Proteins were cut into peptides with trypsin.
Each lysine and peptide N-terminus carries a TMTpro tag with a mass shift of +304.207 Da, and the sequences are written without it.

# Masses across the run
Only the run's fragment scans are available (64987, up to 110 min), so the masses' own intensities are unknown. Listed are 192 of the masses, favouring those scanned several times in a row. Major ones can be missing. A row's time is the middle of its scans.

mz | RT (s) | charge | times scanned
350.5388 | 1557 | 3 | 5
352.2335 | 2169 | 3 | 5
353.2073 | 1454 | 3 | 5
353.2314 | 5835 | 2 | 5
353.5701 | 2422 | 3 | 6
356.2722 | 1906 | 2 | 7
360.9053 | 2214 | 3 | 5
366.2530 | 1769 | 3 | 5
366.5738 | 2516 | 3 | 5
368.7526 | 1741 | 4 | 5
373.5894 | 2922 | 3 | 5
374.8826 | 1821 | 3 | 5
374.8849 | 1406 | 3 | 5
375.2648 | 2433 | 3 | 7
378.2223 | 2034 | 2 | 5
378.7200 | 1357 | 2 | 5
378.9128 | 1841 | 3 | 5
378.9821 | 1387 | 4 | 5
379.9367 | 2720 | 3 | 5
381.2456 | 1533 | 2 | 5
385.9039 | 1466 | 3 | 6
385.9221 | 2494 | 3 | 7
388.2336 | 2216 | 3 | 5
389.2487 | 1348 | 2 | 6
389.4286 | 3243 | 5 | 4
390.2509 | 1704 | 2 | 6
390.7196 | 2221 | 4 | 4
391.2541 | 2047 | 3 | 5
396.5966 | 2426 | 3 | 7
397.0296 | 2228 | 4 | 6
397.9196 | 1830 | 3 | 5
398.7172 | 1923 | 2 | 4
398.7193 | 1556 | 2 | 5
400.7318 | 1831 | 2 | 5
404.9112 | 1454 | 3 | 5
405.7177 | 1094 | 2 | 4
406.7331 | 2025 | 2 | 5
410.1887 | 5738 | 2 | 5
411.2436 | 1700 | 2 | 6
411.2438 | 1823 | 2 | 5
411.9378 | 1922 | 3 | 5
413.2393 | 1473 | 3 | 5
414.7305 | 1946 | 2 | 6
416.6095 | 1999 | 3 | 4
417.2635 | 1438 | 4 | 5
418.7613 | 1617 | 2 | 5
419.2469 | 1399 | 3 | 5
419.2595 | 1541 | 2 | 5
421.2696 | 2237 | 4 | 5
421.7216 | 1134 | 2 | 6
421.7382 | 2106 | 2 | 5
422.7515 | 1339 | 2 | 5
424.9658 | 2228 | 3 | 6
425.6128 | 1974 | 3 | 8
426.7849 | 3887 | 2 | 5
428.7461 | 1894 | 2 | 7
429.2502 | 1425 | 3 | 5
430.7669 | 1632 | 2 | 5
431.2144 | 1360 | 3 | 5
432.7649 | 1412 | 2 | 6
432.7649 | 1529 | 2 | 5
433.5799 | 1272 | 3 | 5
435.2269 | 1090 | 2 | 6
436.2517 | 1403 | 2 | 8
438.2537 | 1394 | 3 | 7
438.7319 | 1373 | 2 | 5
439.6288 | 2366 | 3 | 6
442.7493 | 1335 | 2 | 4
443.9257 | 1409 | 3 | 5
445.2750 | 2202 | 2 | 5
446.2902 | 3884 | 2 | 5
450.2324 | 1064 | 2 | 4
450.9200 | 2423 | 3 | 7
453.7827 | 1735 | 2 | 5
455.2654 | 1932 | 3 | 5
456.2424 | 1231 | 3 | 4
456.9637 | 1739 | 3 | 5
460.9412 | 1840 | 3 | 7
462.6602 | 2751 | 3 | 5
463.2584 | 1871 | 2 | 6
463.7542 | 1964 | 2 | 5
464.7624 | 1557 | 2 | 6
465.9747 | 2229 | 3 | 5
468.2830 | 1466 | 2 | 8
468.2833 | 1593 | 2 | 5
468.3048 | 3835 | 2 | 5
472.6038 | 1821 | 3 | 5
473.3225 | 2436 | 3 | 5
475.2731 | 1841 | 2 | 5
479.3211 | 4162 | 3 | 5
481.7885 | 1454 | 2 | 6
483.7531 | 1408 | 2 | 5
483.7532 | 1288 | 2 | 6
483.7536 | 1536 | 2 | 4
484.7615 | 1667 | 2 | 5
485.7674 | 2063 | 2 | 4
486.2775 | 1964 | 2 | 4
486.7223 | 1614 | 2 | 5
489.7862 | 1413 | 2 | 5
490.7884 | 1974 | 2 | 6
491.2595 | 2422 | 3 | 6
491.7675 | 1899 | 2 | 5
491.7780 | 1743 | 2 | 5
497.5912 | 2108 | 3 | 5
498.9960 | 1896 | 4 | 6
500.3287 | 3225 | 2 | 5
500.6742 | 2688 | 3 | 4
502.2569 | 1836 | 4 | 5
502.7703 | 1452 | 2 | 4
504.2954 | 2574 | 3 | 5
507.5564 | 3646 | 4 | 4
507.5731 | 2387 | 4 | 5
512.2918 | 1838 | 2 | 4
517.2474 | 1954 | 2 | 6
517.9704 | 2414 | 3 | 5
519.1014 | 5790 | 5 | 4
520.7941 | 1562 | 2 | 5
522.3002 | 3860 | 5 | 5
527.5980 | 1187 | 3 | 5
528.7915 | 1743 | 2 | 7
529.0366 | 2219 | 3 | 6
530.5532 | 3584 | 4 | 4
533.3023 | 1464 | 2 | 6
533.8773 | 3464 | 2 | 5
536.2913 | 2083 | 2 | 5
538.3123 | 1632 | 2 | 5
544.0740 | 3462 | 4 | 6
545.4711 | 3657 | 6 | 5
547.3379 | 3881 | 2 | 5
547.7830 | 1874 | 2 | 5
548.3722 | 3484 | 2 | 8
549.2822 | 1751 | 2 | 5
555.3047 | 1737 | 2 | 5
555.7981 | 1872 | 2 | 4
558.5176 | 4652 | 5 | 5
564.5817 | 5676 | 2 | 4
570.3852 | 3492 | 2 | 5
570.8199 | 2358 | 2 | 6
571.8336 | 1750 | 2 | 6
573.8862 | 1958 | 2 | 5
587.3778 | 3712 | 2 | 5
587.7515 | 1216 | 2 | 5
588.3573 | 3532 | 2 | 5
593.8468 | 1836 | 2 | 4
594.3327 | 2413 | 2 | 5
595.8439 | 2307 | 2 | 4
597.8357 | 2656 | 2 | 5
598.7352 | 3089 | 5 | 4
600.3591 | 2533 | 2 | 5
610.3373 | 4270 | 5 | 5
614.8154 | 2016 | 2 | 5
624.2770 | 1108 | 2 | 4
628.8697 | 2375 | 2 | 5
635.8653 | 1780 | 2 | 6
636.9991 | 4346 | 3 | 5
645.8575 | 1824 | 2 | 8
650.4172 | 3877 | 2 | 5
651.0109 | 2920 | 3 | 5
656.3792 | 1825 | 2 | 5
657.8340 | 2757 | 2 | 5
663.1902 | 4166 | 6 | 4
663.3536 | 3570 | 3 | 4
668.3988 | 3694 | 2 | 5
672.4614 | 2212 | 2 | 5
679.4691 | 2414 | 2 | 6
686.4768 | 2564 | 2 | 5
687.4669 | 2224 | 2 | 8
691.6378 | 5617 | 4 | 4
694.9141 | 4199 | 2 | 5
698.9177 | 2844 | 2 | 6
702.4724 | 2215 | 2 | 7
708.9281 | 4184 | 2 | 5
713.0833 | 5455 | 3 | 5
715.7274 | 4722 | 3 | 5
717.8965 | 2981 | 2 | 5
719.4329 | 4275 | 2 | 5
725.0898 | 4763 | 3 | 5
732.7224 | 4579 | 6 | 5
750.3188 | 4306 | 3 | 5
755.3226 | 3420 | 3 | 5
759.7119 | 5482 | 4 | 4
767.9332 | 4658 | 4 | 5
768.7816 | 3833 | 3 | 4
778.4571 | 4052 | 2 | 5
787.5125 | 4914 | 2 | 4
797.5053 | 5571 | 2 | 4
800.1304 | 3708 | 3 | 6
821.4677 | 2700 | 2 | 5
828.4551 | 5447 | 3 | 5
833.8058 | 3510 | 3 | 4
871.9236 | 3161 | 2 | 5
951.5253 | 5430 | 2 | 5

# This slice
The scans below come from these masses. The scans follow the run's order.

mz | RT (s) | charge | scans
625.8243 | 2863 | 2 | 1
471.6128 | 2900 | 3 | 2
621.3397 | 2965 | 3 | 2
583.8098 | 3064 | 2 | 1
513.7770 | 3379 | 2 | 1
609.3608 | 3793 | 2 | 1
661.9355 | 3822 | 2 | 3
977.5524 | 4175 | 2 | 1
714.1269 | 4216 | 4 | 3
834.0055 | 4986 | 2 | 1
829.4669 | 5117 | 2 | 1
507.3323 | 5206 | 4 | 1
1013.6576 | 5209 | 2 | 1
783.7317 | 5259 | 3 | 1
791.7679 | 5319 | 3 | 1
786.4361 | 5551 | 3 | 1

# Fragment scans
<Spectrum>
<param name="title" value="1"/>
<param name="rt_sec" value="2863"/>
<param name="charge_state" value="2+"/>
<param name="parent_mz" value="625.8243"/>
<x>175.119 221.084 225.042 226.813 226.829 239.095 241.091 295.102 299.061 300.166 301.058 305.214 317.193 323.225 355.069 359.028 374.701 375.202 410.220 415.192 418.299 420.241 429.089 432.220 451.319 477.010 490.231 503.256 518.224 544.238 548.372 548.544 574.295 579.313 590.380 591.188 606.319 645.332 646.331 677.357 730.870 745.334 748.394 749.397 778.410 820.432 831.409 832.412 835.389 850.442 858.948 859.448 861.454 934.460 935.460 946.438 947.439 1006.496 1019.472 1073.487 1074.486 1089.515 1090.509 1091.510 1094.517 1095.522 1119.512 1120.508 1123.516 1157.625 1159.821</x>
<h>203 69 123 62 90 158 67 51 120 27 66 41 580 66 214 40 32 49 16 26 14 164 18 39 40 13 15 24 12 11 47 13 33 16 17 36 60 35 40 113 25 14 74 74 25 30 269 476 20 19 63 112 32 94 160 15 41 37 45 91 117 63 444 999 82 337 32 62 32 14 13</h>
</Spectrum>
Suggested sequence: DWAAADAAR
Est. probability: 99%
Peaks accounted for:
175.119  y1
300.166  y3-NH3
305.214  tag ion
317.193  y3
415.192  y4-NH3
420.241  b1
432.220  y4
503.256  y5
574.295  y6
606.319  b2
645.332  y7
677.357  b3
748.394  b4
831.409  y8
934.460  b6

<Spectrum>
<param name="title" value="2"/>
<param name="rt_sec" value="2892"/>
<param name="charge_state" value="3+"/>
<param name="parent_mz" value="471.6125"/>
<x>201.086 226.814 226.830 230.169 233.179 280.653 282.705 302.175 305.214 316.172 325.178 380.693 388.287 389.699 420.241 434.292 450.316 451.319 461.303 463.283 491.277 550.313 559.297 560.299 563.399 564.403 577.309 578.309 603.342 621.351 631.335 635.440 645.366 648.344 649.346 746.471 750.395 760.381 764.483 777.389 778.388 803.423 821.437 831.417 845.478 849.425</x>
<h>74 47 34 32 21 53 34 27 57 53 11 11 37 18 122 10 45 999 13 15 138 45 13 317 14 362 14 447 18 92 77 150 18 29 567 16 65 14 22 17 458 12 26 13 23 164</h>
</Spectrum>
Suggested sequence: DASAEALK
Est. probability: 99%
Peaks accounted for:
201.086  int AE
282.705  y2++
305.214  tag ion
420.241  b1
434.292  y1-NH3
451.319  y1
463.283  a2
491.277  b2
550.313  a3
560.299  b3-H2O
564.403  y2
578.309  b3
621.351  a4
631.335  b4-H2O
635.440  y3
649.346  b4
746.471  y4-H2O
750.395  a5
760.381  b5-H2O
764.483  y4
778.388  b5
821.437  a6
831.417  b6-H2O
849.425  b6

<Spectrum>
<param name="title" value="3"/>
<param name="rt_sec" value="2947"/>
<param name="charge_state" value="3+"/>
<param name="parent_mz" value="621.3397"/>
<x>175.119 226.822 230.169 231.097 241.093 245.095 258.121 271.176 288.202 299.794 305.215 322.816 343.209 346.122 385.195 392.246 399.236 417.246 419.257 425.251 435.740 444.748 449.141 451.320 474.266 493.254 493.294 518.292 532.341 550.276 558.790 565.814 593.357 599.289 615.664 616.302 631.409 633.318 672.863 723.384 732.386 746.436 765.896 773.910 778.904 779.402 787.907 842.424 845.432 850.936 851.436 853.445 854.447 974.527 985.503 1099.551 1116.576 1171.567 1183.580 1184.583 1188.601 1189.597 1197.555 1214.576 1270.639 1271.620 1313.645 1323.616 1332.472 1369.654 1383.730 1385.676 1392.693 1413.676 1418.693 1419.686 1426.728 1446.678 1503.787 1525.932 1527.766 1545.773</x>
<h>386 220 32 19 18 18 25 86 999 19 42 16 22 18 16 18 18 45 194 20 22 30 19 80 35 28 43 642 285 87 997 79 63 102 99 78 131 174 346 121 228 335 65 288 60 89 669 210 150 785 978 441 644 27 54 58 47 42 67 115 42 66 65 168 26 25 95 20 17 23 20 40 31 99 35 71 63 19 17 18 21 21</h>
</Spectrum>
Suggested sequence: NLVDNNRVDTEIR
Est. probability: 99%
Peaks accounted for:
175.119  y1
231.097  int TE
271.176  y2-NH3
288.202  y2
305.215  tag ion
346.122  int DTE
385.195  int NNR
399.236  y3-H2O
417.246  y3
419.257  b1
435.740  y7-H2O++
444.748  y7++
493.254  y8-NH3++
518.292  y4
532.341  b2
550.276  y9-NH3++
558.790  y9++
565.814  b7++
615.664  p-NH3+++
616.302  y10++
631.409  b3
633.318  y5
672.863  b9++
723.384  b10++
732.386  y6
746.436  b4
778.904  b11-H2O++
779.402  b11-H2O++ M+1
787.907  b11++
974.527  b6
985.503  y8-NH3
1099.551  y9-NH3
1116.576  y9
1214.576  y10-NH3
1313.645  y11-NH3
1426.728  y12-NH3

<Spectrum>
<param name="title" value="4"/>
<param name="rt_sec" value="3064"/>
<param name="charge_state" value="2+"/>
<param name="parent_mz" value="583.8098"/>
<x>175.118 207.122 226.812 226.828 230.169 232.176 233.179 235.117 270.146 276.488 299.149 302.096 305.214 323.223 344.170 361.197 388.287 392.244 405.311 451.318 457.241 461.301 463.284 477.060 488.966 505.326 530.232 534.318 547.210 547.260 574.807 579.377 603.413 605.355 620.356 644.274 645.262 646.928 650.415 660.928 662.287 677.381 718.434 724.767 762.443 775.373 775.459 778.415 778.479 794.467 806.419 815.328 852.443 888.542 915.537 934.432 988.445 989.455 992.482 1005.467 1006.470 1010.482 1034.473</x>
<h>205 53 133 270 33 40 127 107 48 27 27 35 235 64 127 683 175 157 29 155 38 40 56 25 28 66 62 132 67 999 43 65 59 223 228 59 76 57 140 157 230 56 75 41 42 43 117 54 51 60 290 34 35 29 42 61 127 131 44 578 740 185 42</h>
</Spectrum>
Suggested sequence: SLN[+0.9840]GEWR
Est. probability: 99%
Peaks accounted for:
175.118  y1
302.096  int N[+0.9840]GE
305.214  tag ion
344.170  y2-NH3
361.197  y2
392.244  b1
505.326  b2
530.232  y4-NH3
547.260  y4
574.807  p-H2O++
620.356  b3
644.274  y5-H2O
645.262  y5-NH3
662.287  y5
677.381  b4
775.373  y6
806.419  b5

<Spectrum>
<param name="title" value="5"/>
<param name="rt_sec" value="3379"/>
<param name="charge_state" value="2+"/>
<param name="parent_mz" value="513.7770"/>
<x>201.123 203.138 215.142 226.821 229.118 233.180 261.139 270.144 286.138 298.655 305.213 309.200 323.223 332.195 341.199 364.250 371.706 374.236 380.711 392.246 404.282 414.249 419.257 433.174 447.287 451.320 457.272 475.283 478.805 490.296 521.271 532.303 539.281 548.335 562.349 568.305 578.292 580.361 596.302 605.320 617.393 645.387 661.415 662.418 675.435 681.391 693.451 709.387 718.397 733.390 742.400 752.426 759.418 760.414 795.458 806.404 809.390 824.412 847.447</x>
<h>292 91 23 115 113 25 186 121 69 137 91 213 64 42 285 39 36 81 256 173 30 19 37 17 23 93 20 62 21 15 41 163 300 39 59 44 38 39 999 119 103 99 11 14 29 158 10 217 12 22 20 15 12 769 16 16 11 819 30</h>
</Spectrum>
Suggested sequence: SM[+15.9949]GIDIA
Est. probability: 70%
Peaks accounted for:
203.138  y2
286.138  int GID
305.213  tag ion
364.250  a1
392.246  b1
433.174  int M[+15.9949]GID
475.283  b2-CH4SO
521.271  b2-H2O
532.303  b3-CH4SO
539.281  b2
568.305  a3
578.292  b3-H2O
596.302  b3
645.387  b4-CH4SO
681.391  a4
709.387  b4
760.414  b5-CH4SO
806.404  b5-H2O
824.412  b5

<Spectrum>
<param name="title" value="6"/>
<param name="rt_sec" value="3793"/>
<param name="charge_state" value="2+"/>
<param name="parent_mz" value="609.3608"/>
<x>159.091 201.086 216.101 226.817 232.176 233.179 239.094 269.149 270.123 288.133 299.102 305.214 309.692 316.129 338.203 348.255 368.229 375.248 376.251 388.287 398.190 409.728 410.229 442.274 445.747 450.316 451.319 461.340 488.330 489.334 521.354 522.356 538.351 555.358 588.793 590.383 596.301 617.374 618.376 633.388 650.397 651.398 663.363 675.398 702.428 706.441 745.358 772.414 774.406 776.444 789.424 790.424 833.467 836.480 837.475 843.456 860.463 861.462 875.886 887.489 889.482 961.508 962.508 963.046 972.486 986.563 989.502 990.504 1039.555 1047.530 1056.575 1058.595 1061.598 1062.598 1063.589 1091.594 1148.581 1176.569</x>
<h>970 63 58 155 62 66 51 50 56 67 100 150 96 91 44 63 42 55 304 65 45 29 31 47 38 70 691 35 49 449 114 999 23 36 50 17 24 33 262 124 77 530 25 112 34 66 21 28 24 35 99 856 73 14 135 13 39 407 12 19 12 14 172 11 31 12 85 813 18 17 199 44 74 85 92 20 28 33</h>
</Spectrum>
Suggested sequence: HLFMPIR
Est. probability: 90%
Peaks accounted for:
305.214  tag ion
368.229  y3-NH3
442.274  b1
555.358  b2
663.363  y5
702.428  b3
776.444  y6
833.467  b4
Apparently also in the isolation window: ALEGDAEWEAK/3 at m/z 609.66, with y1 451.319, b2 489.334, y2 522.356, b3 618.376, y3 651.398, b4 675.398, b5 790.424, y4 837.475, b6 861.462, b7 990.504

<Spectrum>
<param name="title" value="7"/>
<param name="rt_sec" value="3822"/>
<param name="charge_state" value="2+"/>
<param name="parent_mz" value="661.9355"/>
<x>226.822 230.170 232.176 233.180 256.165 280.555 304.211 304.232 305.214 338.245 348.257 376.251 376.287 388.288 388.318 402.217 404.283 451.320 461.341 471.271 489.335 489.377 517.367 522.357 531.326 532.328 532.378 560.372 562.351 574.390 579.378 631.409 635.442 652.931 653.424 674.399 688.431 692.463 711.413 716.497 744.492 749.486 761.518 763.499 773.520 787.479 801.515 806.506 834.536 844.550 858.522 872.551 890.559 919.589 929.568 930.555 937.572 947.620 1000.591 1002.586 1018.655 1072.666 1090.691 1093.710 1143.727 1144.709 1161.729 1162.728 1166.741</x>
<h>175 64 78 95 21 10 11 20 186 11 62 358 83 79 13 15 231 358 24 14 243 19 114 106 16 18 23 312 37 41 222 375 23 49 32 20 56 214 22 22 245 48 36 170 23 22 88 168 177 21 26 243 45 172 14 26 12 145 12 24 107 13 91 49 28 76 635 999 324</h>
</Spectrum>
Suggested sequence: VLGGGLAK
Est. probability: 95%
Peaks accounted for:
305.214  tag ion
376.287  a1
404.283  b1
451.320  y1
489.377  a2
517.367  b2
522.357  y2
574.390  b3
631.409  b4
635.442  y3
652.931  p-H2O++
653.424  p-NH3++
688.431  b5
692.463  y4
749.486  y5
773.520  a6
801.515  b6
806.506  y6
872.551  b7
919.589  y7

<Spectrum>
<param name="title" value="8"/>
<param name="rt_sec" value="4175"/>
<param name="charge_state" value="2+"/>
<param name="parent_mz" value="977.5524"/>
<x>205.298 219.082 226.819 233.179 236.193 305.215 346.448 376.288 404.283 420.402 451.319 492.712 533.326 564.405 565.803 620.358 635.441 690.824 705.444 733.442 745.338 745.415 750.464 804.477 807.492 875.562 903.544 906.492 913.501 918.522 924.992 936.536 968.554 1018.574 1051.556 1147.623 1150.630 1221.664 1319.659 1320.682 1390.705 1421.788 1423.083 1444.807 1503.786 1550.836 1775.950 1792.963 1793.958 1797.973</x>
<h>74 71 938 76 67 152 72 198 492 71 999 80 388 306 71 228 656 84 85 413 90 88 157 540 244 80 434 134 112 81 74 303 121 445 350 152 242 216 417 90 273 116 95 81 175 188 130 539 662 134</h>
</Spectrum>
Suggested sequence: VESLAVDEGDAIK
Est. probability: 99%
Peaks accounted for:
305.215  tag ion
376.288  a1
404.283  b1
451.319  y1
533.326  b2
564.405  y2
620.358  b3
635.441  y3
705.444  a4
733.442  b4
750.464  y4
804.477  b5
807.492  y5
903.544  b6
918.522  y6-H2O
936.536  y6
968.554  p-H2O++
1018.574  b7
1051.556  y7
1147.623  b8
1150.630  y8
1221.664  y9
1319.659  b10
1390.705  b11
1421.788  y11
1503.786  b12
1550.836  y12

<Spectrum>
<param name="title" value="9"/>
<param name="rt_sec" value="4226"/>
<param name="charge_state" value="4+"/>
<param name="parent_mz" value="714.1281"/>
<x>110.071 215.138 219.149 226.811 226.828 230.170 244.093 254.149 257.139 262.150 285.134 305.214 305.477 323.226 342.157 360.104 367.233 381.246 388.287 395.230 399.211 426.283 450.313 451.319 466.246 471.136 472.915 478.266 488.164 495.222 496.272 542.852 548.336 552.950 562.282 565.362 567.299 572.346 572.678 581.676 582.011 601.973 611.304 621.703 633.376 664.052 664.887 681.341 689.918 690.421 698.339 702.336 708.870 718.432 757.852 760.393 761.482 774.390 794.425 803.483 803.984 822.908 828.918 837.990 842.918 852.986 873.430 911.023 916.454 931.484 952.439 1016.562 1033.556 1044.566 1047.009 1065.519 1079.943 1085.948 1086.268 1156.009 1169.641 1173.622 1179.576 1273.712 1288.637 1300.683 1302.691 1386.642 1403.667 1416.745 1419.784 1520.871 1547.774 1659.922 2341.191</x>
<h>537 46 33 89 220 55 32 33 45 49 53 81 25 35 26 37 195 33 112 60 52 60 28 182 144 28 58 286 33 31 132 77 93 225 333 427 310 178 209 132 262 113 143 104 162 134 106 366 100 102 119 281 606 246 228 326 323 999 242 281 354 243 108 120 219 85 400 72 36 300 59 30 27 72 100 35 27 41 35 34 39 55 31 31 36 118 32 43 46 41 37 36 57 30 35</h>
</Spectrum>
Suggested sequence: GHPRPEYFAGMHFFNPVNK
Est. probability: 90%
Peaks accounted for:
110.071  imm. H
305.214  tag ion
381.246  y4++
451.319  y1
472.915  b10+++
548.336  y2-NH3
562.282  b12+++
565.362  y2
611.304  b13+++
698.339  b15+++
708.870  b10++
761.482  y4
774.390  b11++
842.918  b12++
916.454  b13++
1047.009  b15++
1547.774  b11

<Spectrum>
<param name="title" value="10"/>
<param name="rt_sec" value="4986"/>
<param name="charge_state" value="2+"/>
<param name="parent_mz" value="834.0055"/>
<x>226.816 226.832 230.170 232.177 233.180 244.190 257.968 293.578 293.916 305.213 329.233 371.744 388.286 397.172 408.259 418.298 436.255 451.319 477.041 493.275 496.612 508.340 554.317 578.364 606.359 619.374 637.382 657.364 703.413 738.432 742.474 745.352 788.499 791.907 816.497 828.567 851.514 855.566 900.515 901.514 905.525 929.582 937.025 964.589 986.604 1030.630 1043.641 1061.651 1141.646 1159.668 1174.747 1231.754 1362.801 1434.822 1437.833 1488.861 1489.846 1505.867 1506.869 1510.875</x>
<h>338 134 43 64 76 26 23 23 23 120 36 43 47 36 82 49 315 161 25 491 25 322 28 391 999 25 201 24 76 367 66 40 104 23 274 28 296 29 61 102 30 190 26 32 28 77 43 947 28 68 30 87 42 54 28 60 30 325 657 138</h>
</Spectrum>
Suggested sequence: MGLPILTEGK
Est. probability: 65%
Runners-up: MGLPLLTEGK (prob. 35%)
I/L variants: identical fragment masses.
Peaks accounted for, assuming the first:
305.213  tag ion
408.259  a1
436.255  b1
451.319  y1
493.275  b2
508.340  y2
554.317  int PILTE
578.364  a3
606.359  b3
619.374  y3-H2O
637.382  y3
703.413  b4
738.432  y4
788.499  a5
816.497  b5
851.514  y5
929.582  b6
964.589  y6
1030.630  b7
1043.641  y7-H2O
1061.651  y7
1159.668  b8
1231.754  y9

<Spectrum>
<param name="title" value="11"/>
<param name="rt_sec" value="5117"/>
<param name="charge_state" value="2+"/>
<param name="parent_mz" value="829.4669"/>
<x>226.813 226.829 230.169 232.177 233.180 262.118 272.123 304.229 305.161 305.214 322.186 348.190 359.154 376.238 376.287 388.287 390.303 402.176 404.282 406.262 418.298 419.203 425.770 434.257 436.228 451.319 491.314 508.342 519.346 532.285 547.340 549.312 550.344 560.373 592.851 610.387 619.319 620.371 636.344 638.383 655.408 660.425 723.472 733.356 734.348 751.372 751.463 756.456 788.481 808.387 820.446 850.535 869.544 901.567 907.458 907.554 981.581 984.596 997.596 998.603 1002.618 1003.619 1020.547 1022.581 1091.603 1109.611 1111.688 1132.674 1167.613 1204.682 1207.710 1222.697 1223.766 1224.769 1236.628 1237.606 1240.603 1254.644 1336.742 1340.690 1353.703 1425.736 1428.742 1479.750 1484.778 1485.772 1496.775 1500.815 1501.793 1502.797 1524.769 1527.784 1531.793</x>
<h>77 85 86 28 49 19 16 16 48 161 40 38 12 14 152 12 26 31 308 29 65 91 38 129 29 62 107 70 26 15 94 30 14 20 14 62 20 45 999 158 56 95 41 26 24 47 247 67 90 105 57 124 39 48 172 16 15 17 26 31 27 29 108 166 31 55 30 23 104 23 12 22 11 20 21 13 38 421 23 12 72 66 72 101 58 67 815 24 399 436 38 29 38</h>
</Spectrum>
Suggested sequence: VSFIVGDSLNFR
Est. probability: 99%
Peaks accounted for:
262.118  int NF
272.123  int VGD
305.161  y2-NH3
305.214  tag ion
322.186  y2
348.190  int SFI
359.154  int VGDS
376.287  a1
404.282  b1
419.203  y3-NH3
436.228  y3
491.314  b2
532.285  y4-NH3
549.312  y4
610.387  a3
619.319  y5-NH3
620.371  b3-H2O
636.344  y5
638.383  b3
723.472  a4
733.356  y6-H2O
734.348  y6-NH3
751.372  y6
751.463  b4
808.387  y7
850.535  b5
907.458  y8
907.554  b6
1020.547  y9
1022.581  b7
1091.603  b8-H2O
1109.611  b8
1167.613  y10
1204.682  b9-H2O
1222.697  b9
1236.628  y11-H2O
1237.606  y11-NH3
1254.644  y11
1336.742  b10

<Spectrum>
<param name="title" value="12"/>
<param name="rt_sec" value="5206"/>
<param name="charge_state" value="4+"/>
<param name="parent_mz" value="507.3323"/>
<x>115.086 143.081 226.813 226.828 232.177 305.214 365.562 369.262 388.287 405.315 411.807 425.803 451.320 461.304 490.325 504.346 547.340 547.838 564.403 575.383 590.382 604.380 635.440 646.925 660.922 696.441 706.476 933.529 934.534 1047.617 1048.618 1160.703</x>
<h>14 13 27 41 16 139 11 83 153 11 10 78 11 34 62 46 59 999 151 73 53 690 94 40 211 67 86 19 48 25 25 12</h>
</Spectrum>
Suggested sequence: KLEDLLAAKL
Est. probability: 99%
Peaks accounted for:
115.086  int AA-CO
143.081  int AA
305.214  tag ion
369.262  b1++
425.803  b2++
490.325  b3++
504.346  int AK
547.838  b4++
564.403  y2
575.383  int AAK
604.380  b5++
635.440  y3
660.922  b6++
696.441  b7++
706.476  y4

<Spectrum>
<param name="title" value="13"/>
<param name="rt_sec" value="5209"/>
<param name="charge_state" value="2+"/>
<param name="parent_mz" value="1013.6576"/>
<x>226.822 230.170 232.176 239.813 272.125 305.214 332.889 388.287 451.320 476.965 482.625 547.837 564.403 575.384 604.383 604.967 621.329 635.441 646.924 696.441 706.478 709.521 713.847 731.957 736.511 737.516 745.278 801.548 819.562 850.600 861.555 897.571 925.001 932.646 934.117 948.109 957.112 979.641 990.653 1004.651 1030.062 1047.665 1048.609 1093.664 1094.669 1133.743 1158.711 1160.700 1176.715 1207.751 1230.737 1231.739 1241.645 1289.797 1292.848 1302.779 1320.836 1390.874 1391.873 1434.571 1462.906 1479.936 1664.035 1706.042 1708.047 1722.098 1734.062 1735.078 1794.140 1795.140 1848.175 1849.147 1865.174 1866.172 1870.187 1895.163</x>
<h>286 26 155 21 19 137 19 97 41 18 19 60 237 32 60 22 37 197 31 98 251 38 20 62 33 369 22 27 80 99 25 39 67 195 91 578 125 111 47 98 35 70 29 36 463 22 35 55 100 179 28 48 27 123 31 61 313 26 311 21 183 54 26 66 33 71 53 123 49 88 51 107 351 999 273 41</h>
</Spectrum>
Same neutral mass as scan 12, in a different charge state and at about the same time. Recurring here: scan 12's b5++, b7++, y2, y3 and y4.
Suggested sequence: KLEDLLAAKL
Est. probability: 99%
Peaks accounted for:
305.214  tag ion
564.403  y2
575.384  int AAK
604.383  b5++
635.441  y3
696.441  b7++
706.478  y4
709.521  a1
731.957  b8++
737.516  b1
819.562  y5
850.600  b2
932.646  y6
948.109  b9++
979.641  b3
1004.651  p-H2O++
1047.665  y7
1094.669  b4
1158.711  y8-H2O
1176.715  y8
1207.751  b5
1289.797  y9
1292.848  a6
1320.836  b6
1391.873  b7
1462.906  b8

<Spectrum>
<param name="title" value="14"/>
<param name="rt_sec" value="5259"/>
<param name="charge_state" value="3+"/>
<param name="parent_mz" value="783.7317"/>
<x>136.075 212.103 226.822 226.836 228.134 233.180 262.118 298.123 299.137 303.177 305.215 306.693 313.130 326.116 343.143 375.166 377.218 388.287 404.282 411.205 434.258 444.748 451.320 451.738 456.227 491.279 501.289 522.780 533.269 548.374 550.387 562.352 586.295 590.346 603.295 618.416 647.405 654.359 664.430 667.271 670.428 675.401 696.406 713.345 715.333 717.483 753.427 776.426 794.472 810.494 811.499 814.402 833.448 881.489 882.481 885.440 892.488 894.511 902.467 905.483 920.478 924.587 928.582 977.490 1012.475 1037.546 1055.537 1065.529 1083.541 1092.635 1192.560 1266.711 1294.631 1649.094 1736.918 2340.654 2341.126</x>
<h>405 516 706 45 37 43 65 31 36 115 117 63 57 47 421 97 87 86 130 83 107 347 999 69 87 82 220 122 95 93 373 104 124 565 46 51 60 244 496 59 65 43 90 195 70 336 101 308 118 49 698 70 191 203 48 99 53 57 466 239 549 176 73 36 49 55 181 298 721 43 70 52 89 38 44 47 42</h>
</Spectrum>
Suggested sequence: MAFVQYLSGYAVEPADQR
Est. probability: 90%
Peaks accounted for:
136.075  imm. Y
303.177  y2
305.215  tag ion
586.295  y5
654.359  b3
715.333  y6
753.427  b4
814.402  y7
881.489  b5
885.440  y8
1192.560  y11
Apparently also in the isolation window: EGVWGSYPNMIFNVK/3 at m/z 783.76, with y1 451.320, b2 491.279, y2 550.387, b3 590.346, y3 664.430, b4 776.426, y4 811.499, b5 833.448, b6 920.478, y5 924.587, b7 1083.541, y8 1266.711, b9 1294.631

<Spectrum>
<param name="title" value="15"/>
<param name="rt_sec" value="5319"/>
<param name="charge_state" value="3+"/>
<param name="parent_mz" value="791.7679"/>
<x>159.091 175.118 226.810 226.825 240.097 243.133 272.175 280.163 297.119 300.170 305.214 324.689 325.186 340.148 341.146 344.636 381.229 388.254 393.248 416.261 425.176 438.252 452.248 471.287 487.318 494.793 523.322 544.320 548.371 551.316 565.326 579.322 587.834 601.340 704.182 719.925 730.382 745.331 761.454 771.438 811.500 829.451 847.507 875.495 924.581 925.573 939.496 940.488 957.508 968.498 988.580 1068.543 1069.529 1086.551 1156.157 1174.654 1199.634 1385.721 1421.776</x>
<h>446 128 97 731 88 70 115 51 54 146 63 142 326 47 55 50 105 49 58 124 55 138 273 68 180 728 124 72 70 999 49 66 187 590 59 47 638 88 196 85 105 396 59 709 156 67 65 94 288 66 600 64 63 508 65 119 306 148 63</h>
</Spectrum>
Suggested sequence: M[+15.9949]VPLNIWLEQVEGQQLR
Est. probability: 99%
Peaks accounted for:
159.091  imm. W
175.118  y1
243.133  int LE
272.175  int IW-CO
300.170  int IW
305.214  tag ion
325.186  int PLN
416.261  y3
452.248  b1
487.318  b2-CH4SO
523.322  a2
544.320  y4
551.316  b2
601.340  y5
730.382  y6
761.454  b4
811.500  b5-CH4SO
829.451  y7
847.507  a5
875.495  b5
924.581  b6-CH4SO
939.496  y8-H2O
940.488  y8-NH3
957.508  y8
988.580  b6
1068.543  y9-H2O
1069.529  y9-NH3
1086.551  y9
1174.654  b7
1199.634  y10
1385.721  y11

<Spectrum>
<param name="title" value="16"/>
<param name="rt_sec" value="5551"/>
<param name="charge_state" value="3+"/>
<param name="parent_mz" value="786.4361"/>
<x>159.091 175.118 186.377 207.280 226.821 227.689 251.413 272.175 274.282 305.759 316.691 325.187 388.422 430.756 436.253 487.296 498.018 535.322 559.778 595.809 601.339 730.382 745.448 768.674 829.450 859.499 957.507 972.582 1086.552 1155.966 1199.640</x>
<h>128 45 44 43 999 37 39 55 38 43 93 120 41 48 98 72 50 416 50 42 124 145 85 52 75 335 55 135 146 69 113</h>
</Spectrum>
Compared with scan 15, this peptide measures about 16.00 Da lighter. The peaks in common include that scan's y1, y5, y6, y7, y8, y9 and y10. Shifted by that mass: that scan's b1 to 436.253, b2 to 535.322, b5 to 859.499, b6 to 972.582.
Suggested sequence: MVPLNIWLEQVEGQQLR
Est. probability: 99%
Peaks accounted for:
159.091  imm. W
175.118  y1
325.187  int PLN
436.253  b1
535.322  b2
601.339  y5
730.382  y6
829.450  y7
859.499  b5
957.507  y8
972.582  b6
1086.552  y9
1199.640  y10

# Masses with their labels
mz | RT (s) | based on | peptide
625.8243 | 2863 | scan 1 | DWAAADAAR
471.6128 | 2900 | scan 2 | DASAEALK
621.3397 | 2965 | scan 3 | NLVDNNRVDTEIR
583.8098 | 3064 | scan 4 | SLN[+0.9840]GEWR
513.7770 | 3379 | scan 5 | SM[+15.9949]GIDIA (uncertain)
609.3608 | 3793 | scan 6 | HLFMPIR
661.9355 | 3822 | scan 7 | VLGGGLAK
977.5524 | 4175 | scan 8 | VESLAVDEGDAIK
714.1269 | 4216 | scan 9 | GHPRPEYFAGMHFFNPVNK
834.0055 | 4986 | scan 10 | MGLPILTEGK (I or L uncertain)
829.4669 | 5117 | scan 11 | VSFIVGDSLNFR
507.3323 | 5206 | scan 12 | KLEDLLAAKL
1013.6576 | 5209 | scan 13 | KLEDLLAAKL
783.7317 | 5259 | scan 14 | MAFVQYLSGYAVEPADQR
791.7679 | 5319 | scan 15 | M[+15.9949]VPLNIWLEQVEGQQLR
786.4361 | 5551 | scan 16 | MVPLNIWLEQVEGQQLR